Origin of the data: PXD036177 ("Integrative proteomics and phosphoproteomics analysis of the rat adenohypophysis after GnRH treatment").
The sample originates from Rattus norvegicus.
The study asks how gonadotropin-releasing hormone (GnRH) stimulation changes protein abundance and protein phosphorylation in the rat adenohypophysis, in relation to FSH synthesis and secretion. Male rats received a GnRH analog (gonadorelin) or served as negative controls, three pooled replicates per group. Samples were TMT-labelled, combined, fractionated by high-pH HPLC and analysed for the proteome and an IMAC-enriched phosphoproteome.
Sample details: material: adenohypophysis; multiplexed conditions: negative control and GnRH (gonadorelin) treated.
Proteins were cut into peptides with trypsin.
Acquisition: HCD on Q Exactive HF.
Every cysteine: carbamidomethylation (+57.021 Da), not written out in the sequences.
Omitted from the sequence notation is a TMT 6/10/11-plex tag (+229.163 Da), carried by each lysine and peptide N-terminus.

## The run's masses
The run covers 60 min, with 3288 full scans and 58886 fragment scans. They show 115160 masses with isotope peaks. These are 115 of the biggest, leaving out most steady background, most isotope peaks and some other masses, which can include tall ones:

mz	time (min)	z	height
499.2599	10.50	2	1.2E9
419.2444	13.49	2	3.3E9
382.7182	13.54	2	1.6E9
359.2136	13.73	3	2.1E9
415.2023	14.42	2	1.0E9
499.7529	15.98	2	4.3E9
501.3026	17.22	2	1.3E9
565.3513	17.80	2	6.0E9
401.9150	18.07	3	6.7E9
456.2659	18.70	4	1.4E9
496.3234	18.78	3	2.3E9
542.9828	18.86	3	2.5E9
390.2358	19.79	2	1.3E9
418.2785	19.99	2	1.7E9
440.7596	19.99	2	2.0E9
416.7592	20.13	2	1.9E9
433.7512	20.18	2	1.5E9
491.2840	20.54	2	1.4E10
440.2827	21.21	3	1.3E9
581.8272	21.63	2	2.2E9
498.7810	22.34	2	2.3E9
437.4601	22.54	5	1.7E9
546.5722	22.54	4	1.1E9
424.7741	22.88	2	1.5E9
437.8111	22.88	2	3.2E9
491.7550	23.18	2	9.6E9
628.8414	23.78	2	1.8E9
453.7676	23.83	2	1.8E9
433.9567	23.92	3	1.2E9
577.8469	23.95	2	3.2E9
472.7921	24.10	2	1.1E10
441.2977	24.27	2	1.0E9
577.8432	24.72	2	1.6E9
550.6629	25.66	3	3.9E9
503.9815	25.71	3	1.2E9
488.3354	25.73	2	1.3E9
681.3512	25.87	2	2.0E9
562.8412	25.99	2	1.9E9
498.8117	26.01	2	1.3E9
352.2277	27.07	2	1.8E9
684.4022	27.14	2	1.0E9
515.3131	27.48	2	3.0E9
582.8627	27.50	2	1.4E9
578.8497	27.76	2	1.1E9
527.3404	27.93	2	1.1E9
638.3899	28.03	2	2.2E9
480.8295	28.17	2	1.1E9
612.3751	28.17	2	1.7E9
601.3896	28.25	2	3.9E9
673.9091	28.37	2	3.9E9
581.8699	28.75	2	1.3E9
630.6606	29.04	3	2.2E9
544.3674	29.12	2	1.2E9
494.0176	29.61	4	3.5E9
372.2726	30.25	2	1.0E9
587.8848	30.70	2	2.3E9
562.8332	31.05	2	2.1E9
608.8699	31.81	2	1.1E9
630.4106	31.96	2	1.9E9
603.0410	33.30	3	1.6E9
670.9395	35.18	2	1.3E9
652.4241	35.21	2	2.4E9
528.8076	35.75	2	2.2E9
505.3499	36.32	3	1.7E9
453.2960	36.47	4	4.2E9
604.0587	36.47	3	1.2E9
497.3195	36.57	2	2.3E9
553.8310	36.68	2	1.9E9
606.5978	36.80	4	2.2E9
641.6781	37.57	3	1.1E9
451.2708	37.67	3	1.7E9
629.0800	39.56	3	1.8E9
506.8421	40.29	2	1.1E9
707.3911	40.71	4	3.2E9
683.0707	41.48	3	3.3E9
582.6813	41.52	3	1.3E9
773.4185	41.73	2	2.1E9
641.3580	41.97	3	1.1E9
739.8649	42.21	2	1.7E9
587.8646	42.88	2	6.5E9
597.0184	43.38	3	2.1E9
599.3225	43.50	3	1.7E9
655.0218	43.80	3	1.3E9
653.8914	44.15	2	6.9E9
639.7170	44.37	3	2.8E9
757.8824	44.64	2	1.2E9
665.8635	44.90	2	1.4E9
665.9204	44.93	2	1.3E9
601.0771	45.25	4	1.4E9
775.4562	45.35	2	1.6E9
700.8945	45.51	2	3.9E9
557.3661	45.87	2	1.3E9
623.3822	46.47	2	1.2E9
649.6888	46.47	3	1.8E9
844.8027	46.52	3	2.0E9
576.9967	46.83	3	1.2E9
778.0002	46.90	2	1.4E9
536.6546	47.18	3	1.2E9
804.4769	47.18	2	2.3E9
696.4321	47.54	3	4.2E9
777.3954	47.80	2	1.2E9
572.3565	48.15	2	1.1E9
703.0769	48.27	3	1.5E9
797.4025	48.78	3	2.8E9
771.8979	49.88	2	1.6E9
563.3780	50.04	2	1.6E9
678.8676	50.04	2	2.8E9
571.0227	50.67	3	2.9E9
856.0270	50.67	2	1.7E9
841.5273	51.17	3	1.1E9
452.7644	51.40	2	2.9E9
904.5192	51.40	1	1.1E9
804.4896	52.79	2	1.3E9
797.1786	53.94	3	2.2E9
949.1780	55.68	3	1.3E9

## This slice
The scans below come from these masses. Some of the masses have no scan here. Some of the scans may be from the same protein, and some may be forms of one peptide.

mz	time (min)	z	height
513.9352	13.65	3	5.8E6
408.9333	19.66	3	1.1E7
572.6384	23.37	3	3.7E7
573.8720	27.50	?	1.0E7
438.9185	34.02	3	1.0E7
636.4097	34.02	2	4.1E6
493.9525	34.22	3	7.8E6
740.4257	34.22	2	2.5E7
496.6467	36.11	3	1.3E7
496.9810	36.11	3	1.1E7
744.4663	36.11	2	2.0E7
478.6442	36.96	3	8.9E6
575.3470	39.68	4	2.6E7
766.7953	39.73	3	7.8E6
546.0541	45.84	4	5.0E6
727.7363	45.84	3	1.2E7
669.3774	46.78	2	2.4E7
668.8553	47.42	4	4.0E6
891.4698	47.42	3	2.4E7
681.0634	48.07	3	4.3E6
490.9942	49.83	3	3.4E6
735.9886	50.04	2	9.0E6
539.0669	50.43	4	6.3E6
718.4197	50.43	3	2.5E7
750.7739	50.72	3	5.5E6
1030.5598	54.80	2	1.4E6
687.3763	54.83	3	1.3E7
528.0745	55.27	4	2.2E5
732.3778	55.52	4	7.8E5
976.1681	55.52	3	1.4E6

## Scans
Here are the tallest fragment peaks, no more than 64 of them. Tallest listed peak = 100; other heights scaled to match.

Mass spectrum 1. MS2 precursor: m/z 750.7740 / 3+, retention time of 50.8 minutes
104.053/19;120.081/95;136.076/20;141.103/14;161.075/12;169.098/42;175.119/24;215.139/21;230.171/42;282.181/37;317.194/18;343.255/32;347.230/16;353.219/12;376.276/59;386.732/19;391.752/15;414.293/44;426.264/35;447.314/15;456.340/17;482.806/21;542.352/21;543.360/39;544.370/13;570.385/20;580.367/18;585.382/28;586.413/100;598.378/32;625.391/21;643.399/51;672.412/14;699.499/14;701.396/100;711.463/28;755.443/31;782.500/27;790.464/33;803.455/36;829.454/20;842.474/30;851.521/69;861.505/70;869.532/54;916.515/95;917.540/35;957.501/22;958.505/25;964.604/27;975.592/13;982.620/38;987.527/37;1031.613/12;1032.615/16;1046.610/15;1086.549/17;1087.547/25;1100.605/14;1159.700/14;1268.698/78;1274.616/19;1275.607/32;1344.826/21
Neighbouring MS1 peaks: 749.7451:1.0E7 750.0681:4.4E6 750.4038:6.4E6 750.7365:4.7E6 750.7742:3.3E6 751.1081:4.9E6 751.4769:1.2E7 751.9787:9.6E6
Rank 1: ALPSLASLPALASQPALASSR
Posterior probability: 0.98
Peak identities:
175.119 y1
230.171 whole tag
282.181 internal-LPA
353.219 internal-PALA
414.293 b2
570.385 a4
580.367 b4-H2O
598.378 b4
701.396 y7
711.463 b5
782.500 b6
829.454 y8
851.521 b7-H2O
869.532 b7
964.604 b8-H2O
982.620 b8
987.527 y10
1100.605 y11
1268.698 y13
Another precursor seems to contribute: LLESMIPIK/2 at m/z 751.48, with y1 376.276, b2 456.340, b3 585.382, y3 586.413, b4 672.412, y4 699.499, b5 803.455, y7 1046.610, y8 1159.700

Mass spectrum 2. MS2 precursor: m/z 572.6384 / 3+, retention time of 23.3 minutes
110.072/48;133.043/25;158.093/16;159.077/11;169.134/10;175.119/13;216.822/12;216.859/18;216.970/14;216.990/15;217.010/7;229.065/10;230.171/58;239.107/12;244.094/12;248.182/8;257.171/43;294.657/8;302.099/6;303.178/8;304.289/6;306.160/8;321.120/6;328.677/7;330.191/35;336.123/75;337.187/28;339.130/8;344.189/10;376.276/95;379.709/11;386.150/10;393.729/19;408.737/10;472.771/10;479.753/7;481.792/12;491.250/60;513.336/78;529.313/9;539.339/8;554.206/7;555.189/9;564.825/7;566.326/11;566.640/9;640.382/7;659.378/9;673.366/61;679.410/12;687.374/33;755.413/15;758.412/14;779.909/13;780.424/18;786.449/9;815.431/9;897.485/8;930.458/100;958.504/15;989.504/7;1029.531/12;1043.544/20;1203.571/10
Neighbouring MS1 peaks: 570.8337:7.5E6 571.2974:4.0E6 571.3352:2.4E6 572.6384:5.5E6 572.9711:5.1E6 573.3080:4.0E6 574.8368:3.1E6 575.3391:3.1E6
Rank 1: TCPVAGDICHK
Posterior probability: 0.99
Peak identities:
110.072 imm. H
133.043 imm. C(cam)
230.171 whole tag
244.094 internal-AGD
257.171 y2++
328.677 y3-NH3++
337.187 y3++
376.276 y1
393.729 y4++
479.753 y6++
491.250 b2
513.336 y2
566.640 p-H2O+++
659.378 a4
673.366 y3
687.374 b4
758.412 b5
786.449 y4
815.431 b6
930.458 b7
958.504 y6
1029.531 y7
1043.544 b8
1203.571 b9

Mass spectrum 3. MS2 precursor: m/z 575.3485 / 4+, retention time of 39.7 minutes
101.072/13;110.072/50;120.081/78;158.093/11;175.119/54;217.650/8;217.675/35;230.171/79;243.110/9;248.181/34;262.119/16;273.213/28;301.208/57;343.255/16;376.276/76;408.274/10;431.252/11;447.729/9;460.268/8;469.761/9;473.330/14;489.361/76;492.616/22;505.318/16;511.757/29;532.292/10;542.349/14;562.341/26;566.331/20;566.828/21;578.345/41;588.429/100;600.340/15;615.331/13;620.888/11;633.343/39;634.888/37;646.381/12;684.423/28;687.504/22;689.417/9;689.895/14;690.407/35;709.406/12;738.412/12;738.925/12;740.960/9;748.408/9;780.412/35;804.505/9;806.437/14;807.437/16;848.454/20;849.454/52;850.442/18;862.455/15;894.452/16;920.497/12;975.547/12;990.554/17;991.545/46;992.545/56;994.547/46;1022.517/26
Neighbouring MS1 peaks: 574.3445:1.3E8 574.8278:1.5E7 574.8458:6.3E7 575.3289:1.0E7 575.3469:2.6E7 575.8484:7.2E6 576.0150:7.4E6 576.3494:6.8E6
Rank 1: DLKPENIVLQQGEK
Posterior probability: 0.99
Peak identities:
101.072 imm. Q
230.171 whole tag
376.276 y1
408.274 b3++
505.318 y2
562.341 y3
578.345 b6++
634.888 b7++
684.423 b8++
690.407 y4
740.960 b9++

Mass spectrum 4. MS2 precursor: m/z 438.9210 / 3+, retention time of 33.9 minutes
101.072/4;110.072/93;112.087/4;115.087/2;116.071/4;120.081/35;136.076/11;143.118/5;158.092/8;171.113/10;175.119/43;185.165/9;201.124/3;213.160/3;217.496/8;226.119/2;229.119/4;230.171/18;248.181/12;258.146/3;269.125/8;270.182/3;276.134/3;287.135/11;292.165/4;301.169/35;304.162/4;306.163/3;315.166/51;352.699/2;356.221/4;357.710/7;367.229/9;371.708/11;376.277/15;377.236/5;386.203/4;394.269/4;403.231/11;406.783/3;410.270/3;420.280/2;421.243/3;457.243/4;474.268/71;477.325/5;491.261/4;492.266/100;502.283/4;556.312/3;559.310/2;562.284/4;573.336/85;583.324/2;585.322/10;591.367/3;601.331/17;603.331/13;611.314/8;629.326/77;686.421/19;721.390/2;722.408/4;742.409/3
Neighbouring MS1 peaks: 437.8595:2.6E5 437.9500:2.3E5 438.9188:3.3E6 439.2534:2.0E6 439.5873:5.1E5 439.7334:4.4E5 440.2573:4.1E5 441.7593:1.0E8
Rank 1: FDHLVAVER
Posterior probability: 0.90
Peak identities:
110.072 imm. H
112.087 imm. R-NH3
120.081 imm. F
143.118 internal-VA-CO
158.092 y1-NH3
171.113 internal-VA
175.119 y1
185.165 internal-LV-CO
201.124 internal-VE-CO
213.160 internal-LV
229.119 internal-VE
230.171 whole tag
270.182 internal-VAV
287.135 y2-NH3
304.162 y2
306.163 b3-H2O++
315.166 b3++
371.708 b4++
377.236 b1
386.203 y3-NH3
403.231 y3
421.243 b5++
457.243 y4-NH3
474.268 y4
492.266 b2
556.312 y5-NH3
573.336 y5
601.331 a3
611.314 b3-H2O
629.326 b3
686.421 y6
742.409 b4

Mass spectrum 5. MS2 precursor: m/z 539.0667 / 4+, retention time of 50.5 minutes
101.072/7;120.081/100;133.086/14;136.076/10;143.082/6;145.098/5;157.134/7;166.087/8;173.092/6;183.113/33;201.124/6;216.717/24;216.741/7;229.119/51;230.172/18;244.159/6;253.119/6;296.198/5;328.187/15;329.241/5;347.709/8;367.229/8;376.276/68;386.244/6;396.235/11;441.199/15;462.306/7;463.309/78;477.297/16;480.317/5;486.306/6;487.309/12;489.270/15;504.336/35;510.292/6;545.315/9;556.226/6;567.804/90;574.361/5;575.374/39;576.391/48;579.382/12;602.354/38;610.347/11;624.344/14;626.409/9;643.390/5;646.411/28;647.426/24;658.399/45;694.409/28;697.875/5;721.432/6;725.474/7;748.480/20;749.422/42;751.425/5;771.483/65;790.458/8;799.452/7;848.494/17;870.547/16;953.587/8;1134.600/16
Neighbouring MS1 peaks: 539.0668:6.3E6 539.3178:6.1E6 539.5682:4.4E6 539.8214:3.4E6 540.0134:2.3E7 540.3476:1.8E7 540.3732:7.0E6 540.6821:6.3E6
Rank 1: HLVDPIDDIFLAAQK
Posterior probability: 0.99
Peak identities:
101.072 imm. Q
120.081 imm. F
230.172 whole tag
244.159 y2-NH3++
328.187 internal-LVD
347.709 b4++
367.229 b1
376.276 y1
396.235 b5++
441.199 internal-DPID
462.306 b2-H2O
480.317 b2
487.309 y2-NH3
489.270 internal-DIFL
504.336 y2
510.292 b7++
567.804 b8++
575.374 y3
579.382 b3
624.344 b9++
646.411 y4
694.409 b4
697.875 b10++
1134.600 b8

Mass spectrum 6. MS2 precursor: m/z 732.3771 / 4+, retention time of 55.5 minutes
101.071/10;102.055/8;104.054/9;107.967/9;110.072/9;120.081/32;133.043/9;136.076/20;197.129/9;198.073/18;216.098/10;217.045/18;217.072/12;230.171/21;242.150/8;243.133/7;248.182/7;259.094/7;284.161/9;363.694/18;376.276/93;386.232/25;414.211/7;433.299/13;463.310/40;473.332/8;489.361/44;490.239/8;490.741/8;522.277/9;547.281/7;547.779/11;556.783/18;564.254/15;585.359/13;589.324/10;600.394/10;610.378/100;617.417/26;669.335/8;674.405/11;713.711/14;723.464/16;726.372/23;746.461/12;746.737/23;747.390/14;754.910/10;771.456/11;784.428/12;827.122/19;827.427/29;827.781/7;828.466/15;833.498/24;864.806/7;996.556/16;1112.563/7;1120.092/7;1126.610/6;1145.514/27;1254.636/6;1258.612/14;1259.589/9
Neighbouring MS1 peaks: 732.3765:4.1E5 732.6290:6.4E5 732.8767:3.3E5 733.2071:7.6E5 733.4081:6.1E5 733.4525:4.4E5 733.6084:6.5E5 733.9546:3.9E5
Rank 1: YEFGTCTGILTSLEEYSEQLK
Posterior probability: 0.99
Peak identities:
101.071 imm. Q
102.055 imm. E
120.081 imm. F
133.043 imm. C(cam)
136.076 imm. Y
230.171 whole tag
376.276 y1
489.361 y2
522.277 b2
600.394 y3-NH3
617.417 y3
669.335 b3
726.372 b4
746.461 y4
827.427 b5
833.498 y5
996.556 y6
1145.514 b8
1254.636 y8
1258.612 b9

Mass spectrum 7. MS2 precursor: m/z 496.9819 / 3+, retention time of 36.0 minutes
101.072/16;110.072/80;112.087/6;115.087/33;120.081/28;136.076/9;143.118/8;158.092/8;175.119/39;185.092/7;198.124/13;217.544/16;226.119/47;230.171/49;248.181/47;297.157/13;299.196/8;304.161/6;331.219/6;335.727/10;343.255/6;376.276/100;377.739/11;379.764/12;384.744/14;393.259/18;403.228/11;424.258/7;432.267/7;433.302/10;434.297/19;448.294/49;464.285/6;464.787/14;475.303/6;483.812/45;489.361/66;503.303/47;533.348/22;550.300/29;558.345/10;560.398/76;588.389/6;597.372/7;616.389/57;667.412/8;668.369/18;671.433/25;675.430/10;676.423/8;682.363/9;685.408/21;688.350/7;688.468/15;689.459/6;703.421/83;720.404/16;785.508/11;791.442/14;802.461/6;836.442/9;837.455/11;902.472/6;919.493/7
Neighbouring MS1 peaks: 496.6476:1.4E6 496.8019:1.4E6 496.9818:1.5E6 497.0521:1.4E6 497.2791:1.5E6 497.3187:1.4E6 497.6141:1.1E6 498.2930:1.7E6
Rank 1: TTALSPQALK selected as M+1
Posterior probability: 0.99
Peak identities:
101.072 imm. Q
230.171 whole tag
297.157 internal-PQA
331.219 b1
376.276 y1
384.744 y5-NH3++
393.259 y5++
432.267 b2
489.361 y2
503.303 b3
560.398 y3
588.389 a4
616.389 b4
671.433 y4-NH3
675.430 a5
685.408 b5-H2O
703.421 b5
785.508 y5

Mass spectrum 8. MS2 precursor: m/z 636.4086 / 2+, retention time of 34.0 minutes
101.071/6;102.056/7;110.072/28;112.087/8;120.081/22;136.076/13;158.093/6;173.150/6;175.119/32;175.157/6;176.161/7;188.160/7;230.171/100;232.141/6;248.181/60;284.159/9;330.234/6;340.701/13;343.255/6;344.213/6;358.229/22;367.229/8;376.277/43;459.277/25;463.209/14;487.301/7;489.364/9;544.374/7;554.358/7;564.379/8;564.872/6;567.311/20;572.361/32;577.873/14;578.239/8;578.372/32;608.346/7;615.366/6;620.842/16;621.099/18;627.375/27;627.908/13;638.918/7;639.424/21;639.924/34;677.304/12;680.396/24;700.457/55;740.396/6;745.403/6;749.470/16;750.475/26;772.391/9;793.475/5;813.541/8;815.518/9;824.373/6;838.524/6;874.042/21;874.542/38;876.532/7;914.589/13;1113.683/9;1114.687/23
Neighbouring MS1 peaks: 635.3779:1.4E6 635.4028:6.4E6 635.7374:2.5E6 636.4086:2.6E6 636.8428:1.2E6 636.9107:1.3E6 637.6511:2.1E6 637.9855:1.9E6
Rank 1: QTLPNLK
Posterior probability: 0.98
Peak identities:
101.071 imm. Q
230.171 whole tag
330.234 a1
358.229 b1
376.277 y1
459.277 b2
489.364 y2
572.361 b3
700.457 y4
813.541 y5
914.589 y6

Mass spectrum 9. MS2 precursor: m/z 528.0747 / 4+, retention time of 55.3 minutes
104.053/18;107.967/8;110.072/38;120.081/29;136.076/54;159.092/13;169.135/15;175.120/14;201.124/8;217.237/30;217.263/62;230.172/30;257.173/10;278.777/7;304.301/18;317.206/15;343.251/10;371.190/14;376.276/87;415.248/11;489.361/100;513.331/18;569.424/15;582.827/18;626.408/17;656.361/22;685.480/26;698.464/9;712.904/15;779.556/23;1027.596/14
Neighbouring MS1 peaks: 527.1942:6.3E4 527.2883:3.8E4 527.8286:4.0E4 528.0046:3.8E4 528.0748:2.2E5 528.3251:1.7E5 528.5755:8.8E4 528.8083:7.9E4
Rank 1: SPLVAAMQHFLPVLK
Posterior probability: 0.99
Peak identities:
104.053 imm. M
110.072 imm. H
120.081 imm. F
230.172 whole tag
317.206 b1
343.251 y4++
376.276 y1
489.361 y2
582.827 b9++
626.408 b4
656.361 b10++
685.480 y4
712.904 b11++
1027.596 b8

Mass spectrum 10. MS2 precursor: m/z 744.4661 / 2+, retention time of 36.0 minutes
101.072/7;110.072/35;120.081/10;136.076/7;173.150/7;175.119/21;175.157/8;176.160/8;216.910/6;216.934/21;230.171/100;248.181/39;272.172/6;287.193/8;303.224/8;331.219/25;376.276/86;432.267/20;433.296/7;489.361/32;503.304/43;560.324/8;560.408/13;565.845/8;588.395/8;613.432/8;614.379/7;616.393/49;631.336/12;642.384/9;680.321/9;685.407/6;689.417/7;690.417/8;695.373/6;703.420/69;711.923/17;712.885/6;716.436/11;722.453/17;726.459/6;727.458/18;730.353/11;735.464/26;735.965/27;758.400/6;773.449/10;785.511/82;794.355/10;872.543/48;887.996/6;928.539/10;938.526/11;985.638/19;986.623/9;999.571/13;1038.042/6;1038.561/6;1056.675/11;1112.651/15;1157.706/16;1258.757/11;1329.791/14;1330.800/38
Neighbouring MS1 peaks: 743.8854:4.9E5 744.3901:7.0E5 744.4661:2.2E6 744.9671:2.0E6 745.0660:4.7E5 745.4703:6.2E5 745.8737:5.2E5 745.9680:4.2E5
Rank 1: TTALSPQALK
Posterior probability: 0.99
Peak identities:
101.072 imm. Q
230.171 whole tag
303.224 a1
331.219 b1
376.276 y1
432.267 b2
489.361 y2
503.304 b3
588.395 a4
616.393 b4
685.407 b5-H2O
703.420 b5
735.464 p-H2O++
735.965 p-H2O++ isotope
785.511 y5
872.543 y6
928.539 b7
999.571 b8
1112.651 b9
1157.706 y9

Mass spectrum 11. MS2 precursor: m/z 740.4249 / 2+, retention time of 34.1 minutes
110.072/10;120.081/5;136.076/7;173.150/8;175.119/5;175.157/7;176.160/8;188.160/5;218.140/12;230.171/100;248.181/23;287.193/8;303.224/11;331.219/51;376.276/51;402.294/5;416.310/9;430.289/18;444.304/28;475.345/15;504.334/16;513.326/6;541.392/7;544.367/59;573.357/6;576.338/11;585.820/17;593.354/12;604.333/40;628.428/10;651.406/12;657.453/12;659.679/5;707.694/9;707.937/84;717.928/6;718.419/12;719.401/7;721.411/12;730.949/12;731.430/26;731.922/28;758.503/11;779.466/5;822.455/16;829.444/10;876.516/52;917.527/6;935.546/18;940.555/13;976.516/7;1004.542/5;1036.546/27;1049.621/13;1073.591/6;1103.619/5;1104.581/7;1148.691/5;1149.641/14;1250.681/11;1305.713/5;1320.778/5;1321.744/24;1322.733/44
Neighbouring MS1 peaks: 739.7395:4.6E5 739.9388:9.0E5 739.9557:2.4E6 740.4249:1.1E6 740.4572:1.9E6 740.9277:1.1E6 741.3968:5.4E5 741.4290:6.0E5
Rank 1: TICPQFQK
Posterior probability: 0.99
Peak identities:
120.081 imm. F
230.171 whole tag
303.224 a1
331.219 b1
376.276 y1
416.310 a2
444.304 b2
504.334 y2
576.338 a3
604.333 b3
651.406 y3
779.466 y4
829.444 b5
876.516 y5
976.516 b6
1036.546 y6
1104.581 b7
1149.641 y7

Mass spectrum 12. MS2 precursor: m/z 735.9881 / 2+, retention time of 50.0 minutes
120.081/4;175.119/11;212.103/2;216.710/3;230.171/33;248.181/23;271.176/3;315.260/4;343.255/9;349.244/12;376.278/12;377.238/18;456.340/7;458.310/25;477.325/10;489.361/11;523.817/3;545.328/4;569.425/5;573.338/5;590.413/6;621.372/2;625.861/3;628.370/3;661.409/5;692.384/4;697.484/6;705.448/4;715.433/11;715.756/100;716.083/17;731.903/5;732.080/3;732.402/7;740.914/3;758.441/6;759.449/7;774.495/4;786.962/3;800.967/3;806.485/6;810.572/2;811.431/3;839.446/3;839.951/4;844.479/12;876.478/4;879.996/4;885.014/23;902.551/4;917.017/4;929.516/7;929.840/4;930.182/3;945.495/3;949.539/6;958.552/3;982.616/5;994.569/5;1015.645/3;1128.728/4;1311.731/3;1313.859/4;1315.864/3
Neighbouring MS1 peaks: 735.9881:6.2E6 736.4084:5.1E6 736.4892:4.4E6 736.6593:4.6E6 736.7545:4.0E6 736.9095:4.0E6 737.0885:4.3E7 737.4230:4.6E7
Rank 1: ILLQIGDIK
Posterior probability: 0.99
Peak identities:
230.171 whole tag
315.260 a1
343.255 b1
376.278 y1
456.340 b2
489.361 y2
569.425 b3
661.409 y4
697.484 b4
774.495 y5
810.572 b5
902.551 y6
982.616 b7
1015.645 y7
1128.728 y8

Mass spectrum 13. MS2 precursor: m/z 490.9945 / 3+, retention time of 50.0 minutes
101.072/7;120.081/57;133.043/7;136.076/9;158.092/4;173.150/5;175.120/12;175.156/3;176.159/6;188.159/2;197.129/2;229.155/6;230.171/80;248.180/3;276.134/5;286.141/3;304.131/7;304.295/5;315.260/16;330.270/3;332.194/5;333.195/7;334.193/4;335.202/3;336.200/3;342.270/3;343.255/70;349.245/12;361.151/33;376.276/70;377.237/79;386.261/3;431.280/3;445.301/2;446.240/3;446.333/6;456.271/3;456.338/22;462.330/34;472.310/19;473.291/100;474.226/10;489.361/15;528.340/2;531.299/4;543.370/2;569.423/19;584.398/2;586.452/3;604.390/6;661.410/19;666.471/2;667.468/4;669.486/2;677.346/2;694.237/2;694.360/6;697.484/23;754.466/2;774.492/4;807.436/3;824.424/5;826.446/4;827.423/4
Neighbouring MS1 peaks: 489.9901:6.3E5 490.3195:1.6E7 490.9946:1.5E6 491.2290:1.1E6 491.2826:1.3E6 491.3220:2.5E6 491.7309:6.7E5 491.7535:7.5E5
Same neutral mass as scan 12, at another charge and at about the same time. The peaks in common include scan 12's b1, b2, b3, b4, y1, y2, y4 and y5.
Rank 1: ILLQIGDIK
Posterior probability: 0.99
Peak identities:
101.072 imm. Q
230.171 whole tag
286.141 internal-IGD
315.260 a1
343.255 b1
376.276 y1
456.338 b2
489.361 y2
569.423 b3
604.390 y3
661.410 y4
669.486 a4
697.484 b4
774.492 y5

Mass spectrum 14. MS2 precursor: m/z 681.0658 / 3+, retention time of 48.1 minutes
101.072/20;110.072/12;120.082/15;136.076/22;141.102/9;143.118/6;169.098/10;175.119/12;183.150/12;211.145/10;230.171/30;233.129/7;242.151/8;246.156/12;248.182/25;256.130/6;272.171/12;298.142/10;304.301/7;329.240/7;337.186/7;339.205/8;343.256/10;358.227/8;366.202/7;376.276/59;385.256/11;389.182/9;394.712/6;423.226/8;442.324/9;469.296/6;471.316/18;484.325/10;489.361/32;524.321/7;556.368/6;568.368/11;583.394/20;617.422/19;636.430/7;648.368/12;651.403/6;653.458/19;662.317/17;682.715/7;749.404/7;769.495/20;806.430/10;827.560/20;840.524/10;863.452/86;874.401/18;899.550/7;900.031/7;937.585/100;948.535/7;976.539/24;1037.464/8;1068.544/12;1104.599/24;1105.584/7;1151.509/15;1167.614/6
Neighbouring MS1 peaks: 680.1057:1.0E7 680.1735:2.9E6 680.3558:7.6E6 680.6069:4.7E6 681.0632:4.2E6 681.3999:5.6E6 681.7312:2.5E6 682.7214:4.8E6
Rank 1: ISSMTGGLQPASVVVLPR
Posterior probability: 0.99
Peak identities:
101.072 imm. Q
175.119 y1
230.171 whole tag
256.130 internal-PAS
272.171 y2
339.205 internal-LQP
343.256 b1
385.256 y3
469.296 y9++
484.325 y4
524.321 y10-H2O++
583.394 y5
648.368 b4
749.404 b5
769.495 y7
806.430 b6
840.524 y8
863.452 b7
937.585 y9
948.535 a8
976.539 b8
1104.599 b9

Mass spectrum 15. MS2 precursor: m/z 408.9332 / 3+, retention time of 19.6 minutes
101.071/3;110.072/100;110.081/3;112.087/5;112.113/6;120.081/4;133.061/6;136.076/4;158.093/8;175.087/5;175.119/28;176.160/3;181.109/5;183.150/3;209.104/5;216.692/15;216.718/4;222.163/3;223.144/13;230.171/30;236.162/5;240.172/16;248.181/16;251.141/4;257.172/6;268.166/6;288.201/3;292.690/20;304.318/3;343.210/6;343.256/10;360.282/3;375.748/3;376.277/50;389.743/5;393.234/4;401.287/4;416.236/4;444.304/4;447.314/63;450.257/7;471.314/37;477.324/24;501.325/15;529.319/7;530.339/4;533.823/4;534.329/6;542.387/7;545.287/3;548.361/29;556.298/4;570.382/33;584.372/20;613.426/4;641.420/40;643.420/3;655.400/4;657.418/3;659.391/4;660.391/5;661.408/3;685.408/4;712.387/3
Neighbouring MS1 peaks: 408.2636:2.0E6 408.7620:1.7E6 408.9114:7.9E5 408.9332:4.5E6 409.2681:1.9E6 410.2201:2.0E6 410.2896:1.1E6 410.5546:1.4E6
Rank 1: LQVAHAK
Posterior probability: 0.99
Peak identities:
101.071 imm. Q
110.072 imm. H
181.109 internal-AH-CO
209.104 internal-AH
230.171 whole tag
292.690 y3++
343.256 b1
376.277 y1
389.743 b5++
447.314 y2
471.314 b2
542.387 a3
570.382 b3
584.372 y3
613.426 a4
641.420 b4

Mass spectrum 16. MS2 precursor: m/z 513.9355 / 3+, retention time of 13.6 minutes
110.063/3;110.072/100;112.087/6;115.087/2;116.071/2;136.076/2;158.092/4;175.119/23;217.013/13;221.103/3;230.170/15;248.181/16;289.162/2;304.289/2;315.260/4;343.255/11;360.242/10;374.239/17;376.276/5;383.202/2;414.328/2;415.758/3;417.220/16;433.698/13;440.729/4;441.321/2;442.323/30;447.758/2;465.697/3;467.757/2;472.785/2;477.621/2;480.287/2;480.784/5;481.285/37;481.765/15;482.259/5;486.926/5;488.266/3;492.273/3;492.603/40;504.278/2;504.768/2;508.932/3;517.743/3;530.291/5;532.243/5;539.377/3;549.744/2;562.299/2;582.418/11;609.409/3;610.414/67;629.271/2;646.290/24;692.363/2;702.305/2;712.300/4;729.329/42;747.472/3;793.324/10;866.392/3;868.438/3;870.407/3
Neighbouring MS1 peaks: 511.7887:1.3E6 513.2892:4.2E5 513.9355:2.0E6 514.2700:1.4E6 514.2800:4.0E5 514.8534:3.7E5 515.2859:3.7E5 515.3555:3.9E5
Rank 1: IVPAHM[Oxidation]NDQNR
Posterior probability: 0.99
Peak identities:
110.072 imm. H
112.087 imm. R-NH3
158.092 y1-NH3
175.119 y1
230.170 whole tag
289.162 y2
315.260 a1
343.255 b1
374.239 b5++
414.328 a2
417.220 y3
433.698 y7-CH4SO++
442.323 b2
447.758 b6++
465.697 y7++
492.603 p-CH4SO+++
517.743 y9-CH4SO++
532.243 y4
539.377 b3
549.744 y9++
562.299 b8++
582.418 a4
610.414 b4
629.271 y5-NH3
646.290 y5
729.329 y6-CH4SO
747.472 b5
793.324 y6
866.392 y7-CH4SO

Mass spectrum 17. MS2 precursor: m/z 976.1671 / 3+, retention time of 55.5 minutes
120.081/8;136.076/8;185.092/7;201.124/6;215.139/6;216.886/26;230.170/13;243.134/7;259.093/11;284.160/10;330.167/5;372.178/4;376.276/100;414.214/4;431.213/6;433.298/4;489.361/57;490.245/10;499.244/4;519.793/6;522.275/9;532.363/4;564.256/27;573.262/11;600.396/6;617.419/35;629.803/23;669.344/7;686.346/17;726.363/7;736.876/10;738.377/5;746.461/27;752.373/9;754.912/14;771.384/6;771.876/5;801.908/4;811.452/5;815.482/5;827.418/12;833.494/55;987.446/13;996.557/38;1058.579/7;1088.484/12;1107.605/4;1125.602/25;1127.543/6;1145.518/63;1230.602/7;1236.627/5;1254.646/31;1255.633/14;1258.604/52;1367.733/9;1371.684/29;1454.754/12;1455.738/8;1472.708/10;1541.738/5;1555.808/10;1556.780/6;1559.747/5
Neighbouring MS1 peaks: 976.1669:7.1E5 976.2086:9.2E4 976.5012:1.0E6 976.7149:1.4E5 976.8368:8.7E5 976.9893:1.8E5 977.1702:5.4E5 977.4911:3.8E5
The same neutral mass as scan 6, at another charge and at about the same time. Shared peaks include scan 6's b9, y1, y2, y3, y4, y5, y6 and y8.
Rank 1: YEFGTCTGILTSLEEYSEQLK
Posterior probability: 0.99
Peak identities:
120.081 imm. F
136.076 imm. Y
201.124 internal-SL
215.139 internal-LT
230.170 whole tag
243.134 internal-LE
259.093 internal-EE
330.167 internal-SLE
372.178 internal-LEE
376.276 y1
431.213 internal-TSLE
489.361 y2
522.275 b2
600.396 y3-NH3
617.419 y3
669.344 b3
726.363 b4
746.461 y4
815.482 y5-H2O
827.418 b5
833.494 y5
987.446 b6
996.557 y6
1088.484 b7
1107.605 y7-H2O
1125.602 y7
1145.518 b8
1230.602 a9
1236.627 y8-H2O
1254.646 y8
1258.604 b9
1367.733 y9
1371.684 b10
1454.754 y10
1541.738 b12-H2O
1555.808 y11
1559.747 b12

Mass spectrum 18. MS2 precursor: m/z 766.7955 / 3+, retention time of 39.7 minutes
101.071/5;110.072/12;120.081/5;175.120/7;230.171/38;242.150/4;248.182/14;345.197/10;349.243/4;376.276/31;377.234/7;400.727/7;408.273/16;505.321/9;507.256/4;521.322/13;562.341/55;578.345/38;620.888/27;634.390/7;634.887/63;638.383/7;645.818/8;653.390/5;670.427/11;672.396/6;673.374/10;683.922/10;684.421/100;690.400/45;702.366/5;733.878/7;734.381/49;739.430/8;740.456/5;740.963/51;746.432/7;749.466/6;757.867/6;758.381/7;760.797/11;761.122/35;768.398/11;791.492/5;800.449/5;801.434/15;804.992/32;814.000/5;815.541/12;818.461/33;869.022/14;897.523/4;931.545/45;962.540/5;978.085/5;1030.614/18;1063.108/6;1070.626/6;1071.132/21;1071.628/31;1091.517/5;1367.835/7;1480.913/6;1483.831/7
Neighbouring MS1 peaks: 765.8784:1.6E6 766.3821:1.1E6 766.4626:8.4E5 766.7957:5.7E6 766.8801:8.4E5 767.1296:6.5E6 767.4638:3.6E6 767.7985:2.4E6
Same neutral mass as scan 3, at another charge and at about the same time. Recurring here: that scan's b6++, b7++, b8++, b9++, y1, y2, y3 and y4.
Rank 1: DLKPENIVLQQGEK
Posterior probability: 0.99
Peak identities:
101.071 imm. Q
230.171 whole tag
242.150 internal-LQ
345.197 b1
376.276 y1
400.727 y5-H2O++
408.273 b3++
505.321 y2
521.322 b5++
562.341 y3
578.345 b6++
634.887 b7++
672.396 y4-H2O
673.374 y4-NH3
684.421 b8++
690.400 y4
740.963 b9++
760.797 p-H2O+++
761.122 p-NH3+++
800.449 y5-H2O
801.434 y5-NH3
804.992 b10++
815.541 b3
818.461 y5
869.022 b11++
931.545 y6
1030.614 y7
1367.835 b8
1480.913 b9
1483.831 y11

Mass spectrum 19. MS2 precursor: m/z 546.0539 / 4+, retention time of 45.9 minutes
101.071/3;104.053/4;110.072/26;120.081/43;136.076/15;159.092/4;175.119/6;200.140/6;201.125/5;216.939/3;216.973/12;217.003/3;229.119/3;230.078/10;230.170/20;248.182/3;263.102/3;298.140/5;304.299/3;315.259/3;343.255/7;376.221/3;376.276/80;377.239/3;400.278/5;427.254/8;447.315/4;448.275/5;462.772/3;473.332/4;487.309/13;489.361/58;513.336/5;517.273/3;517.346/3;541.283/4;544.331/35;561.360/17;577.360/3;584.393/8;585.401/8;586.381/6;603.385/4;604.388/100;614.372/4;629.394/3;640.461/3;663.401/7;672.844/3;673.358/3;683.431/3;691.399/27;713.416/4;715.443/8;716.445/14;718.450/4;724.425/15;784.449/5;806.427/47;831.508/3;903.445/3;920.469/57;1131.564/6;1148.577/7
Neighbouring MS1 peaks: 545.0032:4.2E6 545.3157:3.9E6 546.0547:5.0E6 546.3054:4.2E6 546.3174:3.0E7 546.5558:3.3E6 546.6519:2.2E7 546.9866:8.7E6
Rank 1: AFLYLGQNNFAEAHK
Posterior probability: 0.98
Peak identities:
101.071 imm. Q
110.072 imm. H
120.081 imm. F
136.076 imm. Y
230.170 whole tag
376.276 y1
448.275 b2
513.336 y2
561.360 b3
672.844 y10++
713.416 y4
724.425 b4
784.449 y5
Another precursor seems to contribute: IGSGFDNIDIK/3 at m/z 546.32, with b2 400.278, b3 487.309, y2 489.361, b4 544.331, y3 604.388, b5 691.399, b6 806.427, b7 920.469, b9 1148.577

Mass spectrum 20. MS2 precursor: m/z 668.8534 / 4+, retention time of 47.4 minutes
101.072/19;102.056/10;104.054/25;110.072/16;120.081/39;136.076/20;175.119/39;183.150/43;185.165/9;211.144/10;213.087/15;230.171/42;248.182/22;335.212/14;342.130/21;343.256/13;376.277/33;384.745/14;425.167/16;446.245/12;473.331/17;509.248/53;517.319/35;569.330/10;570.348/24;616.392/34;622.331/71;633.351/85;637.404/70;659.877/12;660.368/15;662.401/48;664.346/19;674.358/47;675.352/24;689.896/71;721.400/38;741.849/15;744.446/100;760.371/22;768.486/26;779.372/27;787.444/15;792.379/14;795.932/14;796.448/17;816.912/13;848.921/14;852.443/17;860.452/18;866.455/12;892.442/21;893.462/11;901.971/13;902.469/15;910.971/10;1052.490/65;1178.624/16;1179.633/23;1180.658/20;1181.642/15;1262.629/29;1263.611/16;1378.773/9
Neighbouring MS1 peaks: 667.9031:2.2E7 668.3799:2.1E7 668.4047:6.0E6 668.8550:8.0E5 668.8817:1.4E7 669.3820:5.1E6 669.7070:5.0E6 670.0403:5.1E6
Rank 1: KCFIEEIPDETMVIGNYR
Posterior probability: 0.99
Peak identities:
102.056 imm. E
104.054 imm. M
120.081 imm. F
136.076 imm. Y
175.119 y1
230.171 whole tag
342.130 internal-PDE
509.248 y4
622.331 y5
633.351 b6++
664.346 p-H2O++++
689.896 b7++
721.400 y6
760.371 y13-NH3++
795.932 b9++
852.443 y7
860.452 b10++
901.971 b11-H2O++
902.469 b11-NH3++
910.971 b11++
1378.773 b7

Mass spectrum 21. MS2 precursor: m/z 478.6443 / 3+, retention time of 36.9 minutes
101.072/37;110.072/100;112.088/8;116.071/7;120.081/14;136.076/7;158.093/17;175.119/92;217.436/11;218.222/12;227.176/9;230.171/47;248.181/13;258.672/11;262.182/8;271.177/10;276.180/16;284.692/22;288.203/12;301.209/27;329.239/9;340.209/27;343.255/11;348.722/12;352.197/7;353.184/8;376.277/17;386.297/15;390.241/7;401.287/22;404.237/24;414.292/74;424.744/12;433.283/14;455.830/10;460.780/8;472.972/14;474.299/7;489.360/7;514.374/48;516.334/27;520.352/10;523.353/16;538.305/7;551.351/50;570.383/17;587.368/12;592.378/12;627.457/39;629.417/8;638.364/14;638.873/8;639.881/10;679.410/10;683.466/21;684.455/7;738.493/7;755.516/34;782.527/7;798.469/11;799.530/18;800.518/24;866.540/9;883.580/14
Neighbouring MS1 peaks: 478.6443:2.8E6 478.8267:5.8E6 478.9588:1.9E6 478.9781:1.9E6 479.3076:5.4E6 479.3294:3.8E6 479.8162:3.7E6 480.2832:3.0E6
Rank 1: AIHQQILLLR
Posterior probability: 0.99
Peak identities:
101.072 imm. Q
110.072 imm. H
112.088 imm. R-NH3
158.093 y1-NH3
175.119 y1
227.176 internal-IL
230.171 whole tag
271.177 y2-NH3
276.180 b3++
288.203 y2
301.209 b1
340.209 b4++
386.297 a2
401.287 y3
404.237 b5++
414.292 b2
460.780 b6++
472.972 p-NH3+++
514.374 y4
523.353 a3
551.351 b3
627.457 y5
679.410 b4
738.493 y6-NH3
755.516 y6
866.540 y7-NH3
883.580 y7

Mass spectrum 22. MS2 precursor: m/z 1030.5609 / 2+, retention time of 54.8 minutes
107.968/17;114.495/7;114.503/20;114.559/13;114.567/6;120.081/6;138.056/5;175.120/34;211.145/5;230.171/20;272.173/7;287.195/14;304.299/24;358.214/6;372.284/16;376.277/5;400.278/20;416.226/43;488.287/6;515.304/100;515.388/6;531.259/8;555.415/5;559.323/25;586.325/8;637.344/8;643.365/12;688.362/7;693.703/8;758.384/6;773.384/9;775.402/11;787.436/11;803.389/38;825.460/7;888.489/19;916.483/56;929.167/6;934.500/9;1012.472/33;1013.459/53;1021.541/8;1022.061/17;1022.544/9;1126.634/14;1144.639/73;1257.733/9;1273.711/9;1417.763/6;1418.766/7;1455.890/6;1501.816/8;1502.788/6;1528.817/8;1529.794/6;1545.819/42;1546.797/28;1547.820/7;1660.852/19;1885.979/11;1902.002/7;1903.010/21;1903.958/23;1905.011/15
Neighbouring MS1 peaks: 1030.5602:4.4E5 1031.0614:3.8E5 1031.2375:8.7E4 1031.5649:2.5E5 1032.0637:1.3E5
Rank 1: GIDQCIPLFVEAALER
Posterior probability: 0.99
Peak identities:
120.081 imm. F
175.120 y1
211.145 internal-IP
230.171 whole tag
287.195 b1
358.214 internal-PLF
372.284 a2
400.278 b2
488.287 y4
515.304 b3
559.323 y5
586.325 internal-PLFVE
643.365 b4
688.362 y6
775.402 a5
787.436 y7
803.389 b5
888.489 a6
916.483 b6
934.500 y8
1021.541 p-H2O++
1022.061 p-NH3++
1126.634 b8
1144.639 y10
1257.733 y11
1273.711 b9
1417.763 y12
1418.766 y12 isotope
1501.816 b11
1528.817 y13-NH3
1545.819 y13
1660.852 y14
1885.979 b15

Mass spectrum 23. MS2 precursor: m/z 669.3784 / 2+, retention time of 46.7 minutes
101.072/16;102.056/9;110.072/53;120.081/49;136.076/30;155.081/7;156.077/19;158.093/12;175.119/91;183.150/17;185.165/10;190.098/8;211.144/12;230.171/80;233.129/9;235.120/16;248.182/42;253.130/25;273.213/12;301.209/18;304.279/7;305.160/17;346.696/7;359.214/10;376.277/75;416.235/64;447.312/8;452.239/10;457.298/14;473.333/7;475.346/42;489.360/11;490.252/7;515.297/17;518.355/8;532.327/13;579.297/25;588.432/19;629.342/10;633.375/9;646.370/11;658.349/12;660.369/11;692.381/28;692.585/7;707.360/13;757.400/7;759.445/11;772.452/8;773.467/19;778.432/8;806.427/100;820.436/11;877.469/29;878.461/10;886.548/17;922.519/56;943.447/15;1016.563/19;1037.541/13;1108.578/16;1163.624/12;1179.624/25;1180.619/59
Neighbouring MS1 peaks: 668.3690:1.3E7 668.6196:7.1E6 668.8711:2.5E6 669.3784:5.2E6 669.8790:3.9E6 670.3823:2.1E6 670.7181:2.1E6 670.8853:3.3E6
Rank 1: ADYLNPLFR
Posterior probability: 0.99
Peak identities:
120.081 imm. F
136.076 imm. Y
158.093 y1-NH3
175.119 y1
183.150 internal-PL-CO
211.144 internal-PL
230.171 whole tag
273.213 a1
301.209 b1
305.160 y2-NH3
416.235 b2
515.297 y4-NH3
532.327 y4
579.297 b3
629.342 y5-NH3
646.370 y5
660.369 p-H2O++
692.381 b4
759.445 y6
778.432 a5
806.427 b5
922.519 y7
1016.563 b7
1037.541 y8
1163.624 b8

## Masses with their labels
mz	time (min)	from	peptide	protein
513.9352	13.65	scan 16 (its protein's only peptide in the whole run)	IVPAHM[Oxidation]NDQNR	Alg9 (rests on one peptide)
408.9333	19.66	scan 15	LQVAHAK	Tbc1d4
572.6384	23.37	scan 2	TCPVAGDICHK	Sgsm2
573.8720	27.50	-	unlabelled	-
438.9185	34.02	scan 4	FDHLVAVER	Dglucy
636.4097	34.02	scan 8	QTLPNLK	Uvrag
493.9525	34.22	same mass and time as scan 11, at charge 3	TICPQFQK	Dglucy
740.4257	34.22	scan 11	TICPQFQK	Dglucy
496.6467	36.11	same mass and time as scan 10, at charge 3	TTALSPQALK	Sgsm2
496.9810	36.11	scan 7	TTALSPQALK selected as M+1	Sgsm2
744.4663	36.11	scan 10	TTALSPQALK	Sgsm2
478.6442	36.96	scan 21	AIHQQILLLR	Tbc1d4
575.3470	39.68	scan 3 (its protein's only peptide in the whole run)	DLKPENIVLQQGEK	Ikbkb (rests on one peptide)
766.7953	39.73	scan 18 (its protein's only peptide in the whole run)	DLKPENIVLQQGEK	Ikbkb (rests on one peptide)
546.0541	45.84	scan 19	AFLYLGQNNFAEAHK	Trappc12
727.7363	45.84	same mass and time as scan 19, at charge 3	AFLYLGQNNFAEAHK	Trappc12
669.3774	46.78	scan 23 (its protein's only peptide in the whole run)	ADYLNPLFR	Mtmr7 (rests on one peptide)
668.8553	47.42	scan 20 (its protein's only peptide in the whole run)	KCFIEEIPDETMVIGNYR	Tmed9 (rests on one peptide)
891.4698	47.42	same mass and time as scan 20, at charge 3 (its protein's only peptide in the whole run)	KCFIEEIPDETMVIGNYR	Tmed9 (rests on one peptide)
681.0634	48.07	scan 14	ISSMTGGLQPASVVVLPR	Dglucy
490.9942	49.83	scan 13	ILLQIGDIK	Trappc12
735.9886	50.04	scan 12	ILLQIGDIK	Trappc12
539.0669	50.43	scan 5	HLVDPIDDIFLAAQK	Dglucy
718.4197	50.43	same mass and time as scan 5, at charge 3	HLVDPIDDIFLAAQK	Dglucy
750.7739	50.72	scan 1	ALPSLASLPALASQPALASSR	Tbc1d4
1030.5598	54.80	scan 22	GIDQCIPLFVEAALER	Ipo7
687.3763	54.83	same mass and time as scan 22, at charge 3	GIDQCIPLFVEAALER	Ipo7
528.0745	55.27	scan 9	SPLVAAMQHFLPVLK	Ipo7
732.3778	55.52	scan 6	YEFGTCTGILTSLEEYSEQLK	Dglucy
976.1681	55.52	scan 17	YEFGTCTGILTSLEEYSEQLK	Dglucy

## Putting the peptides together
- Scans 1, 15 and 21: 3 peptides of TBC1 domain family member 4 (Tbc1d4, D3ZGN0). These scans cover residues 281-301, 856-865 and 1230-1236 of its 1308 residues.
- Scans 2, 7 and 10: 2 peptides of Small G protein signaling modulator 2 (Sgsm2, A0A0U1RS33). These scans cover residues 78-88 and 119-128 of its 1050 residues.
- Scans 4, 5, 6, 11, 14 and 17: 5 peptides of D-glutamate cyclase, mitochondrial (Dglucy, D4A9W3). These scans cover residues 42-59, 99-127, 444-452 and 471-485 of its 632 residues.
- Scans 9 and 22: 2 peptides of Importin 7 (Predicted), isoform CRA_c (Ipo7, A6I801). These scans cover residues 168-182 and 753-768 of its 1038 residues.
- Scans 12, 13 and 19: 2 peptides of Trafficking protein particle complex subunit 12 (Trappc12, A0A8I6A729). These scans cover residues 612-620 and 650-664 of its 758 residues.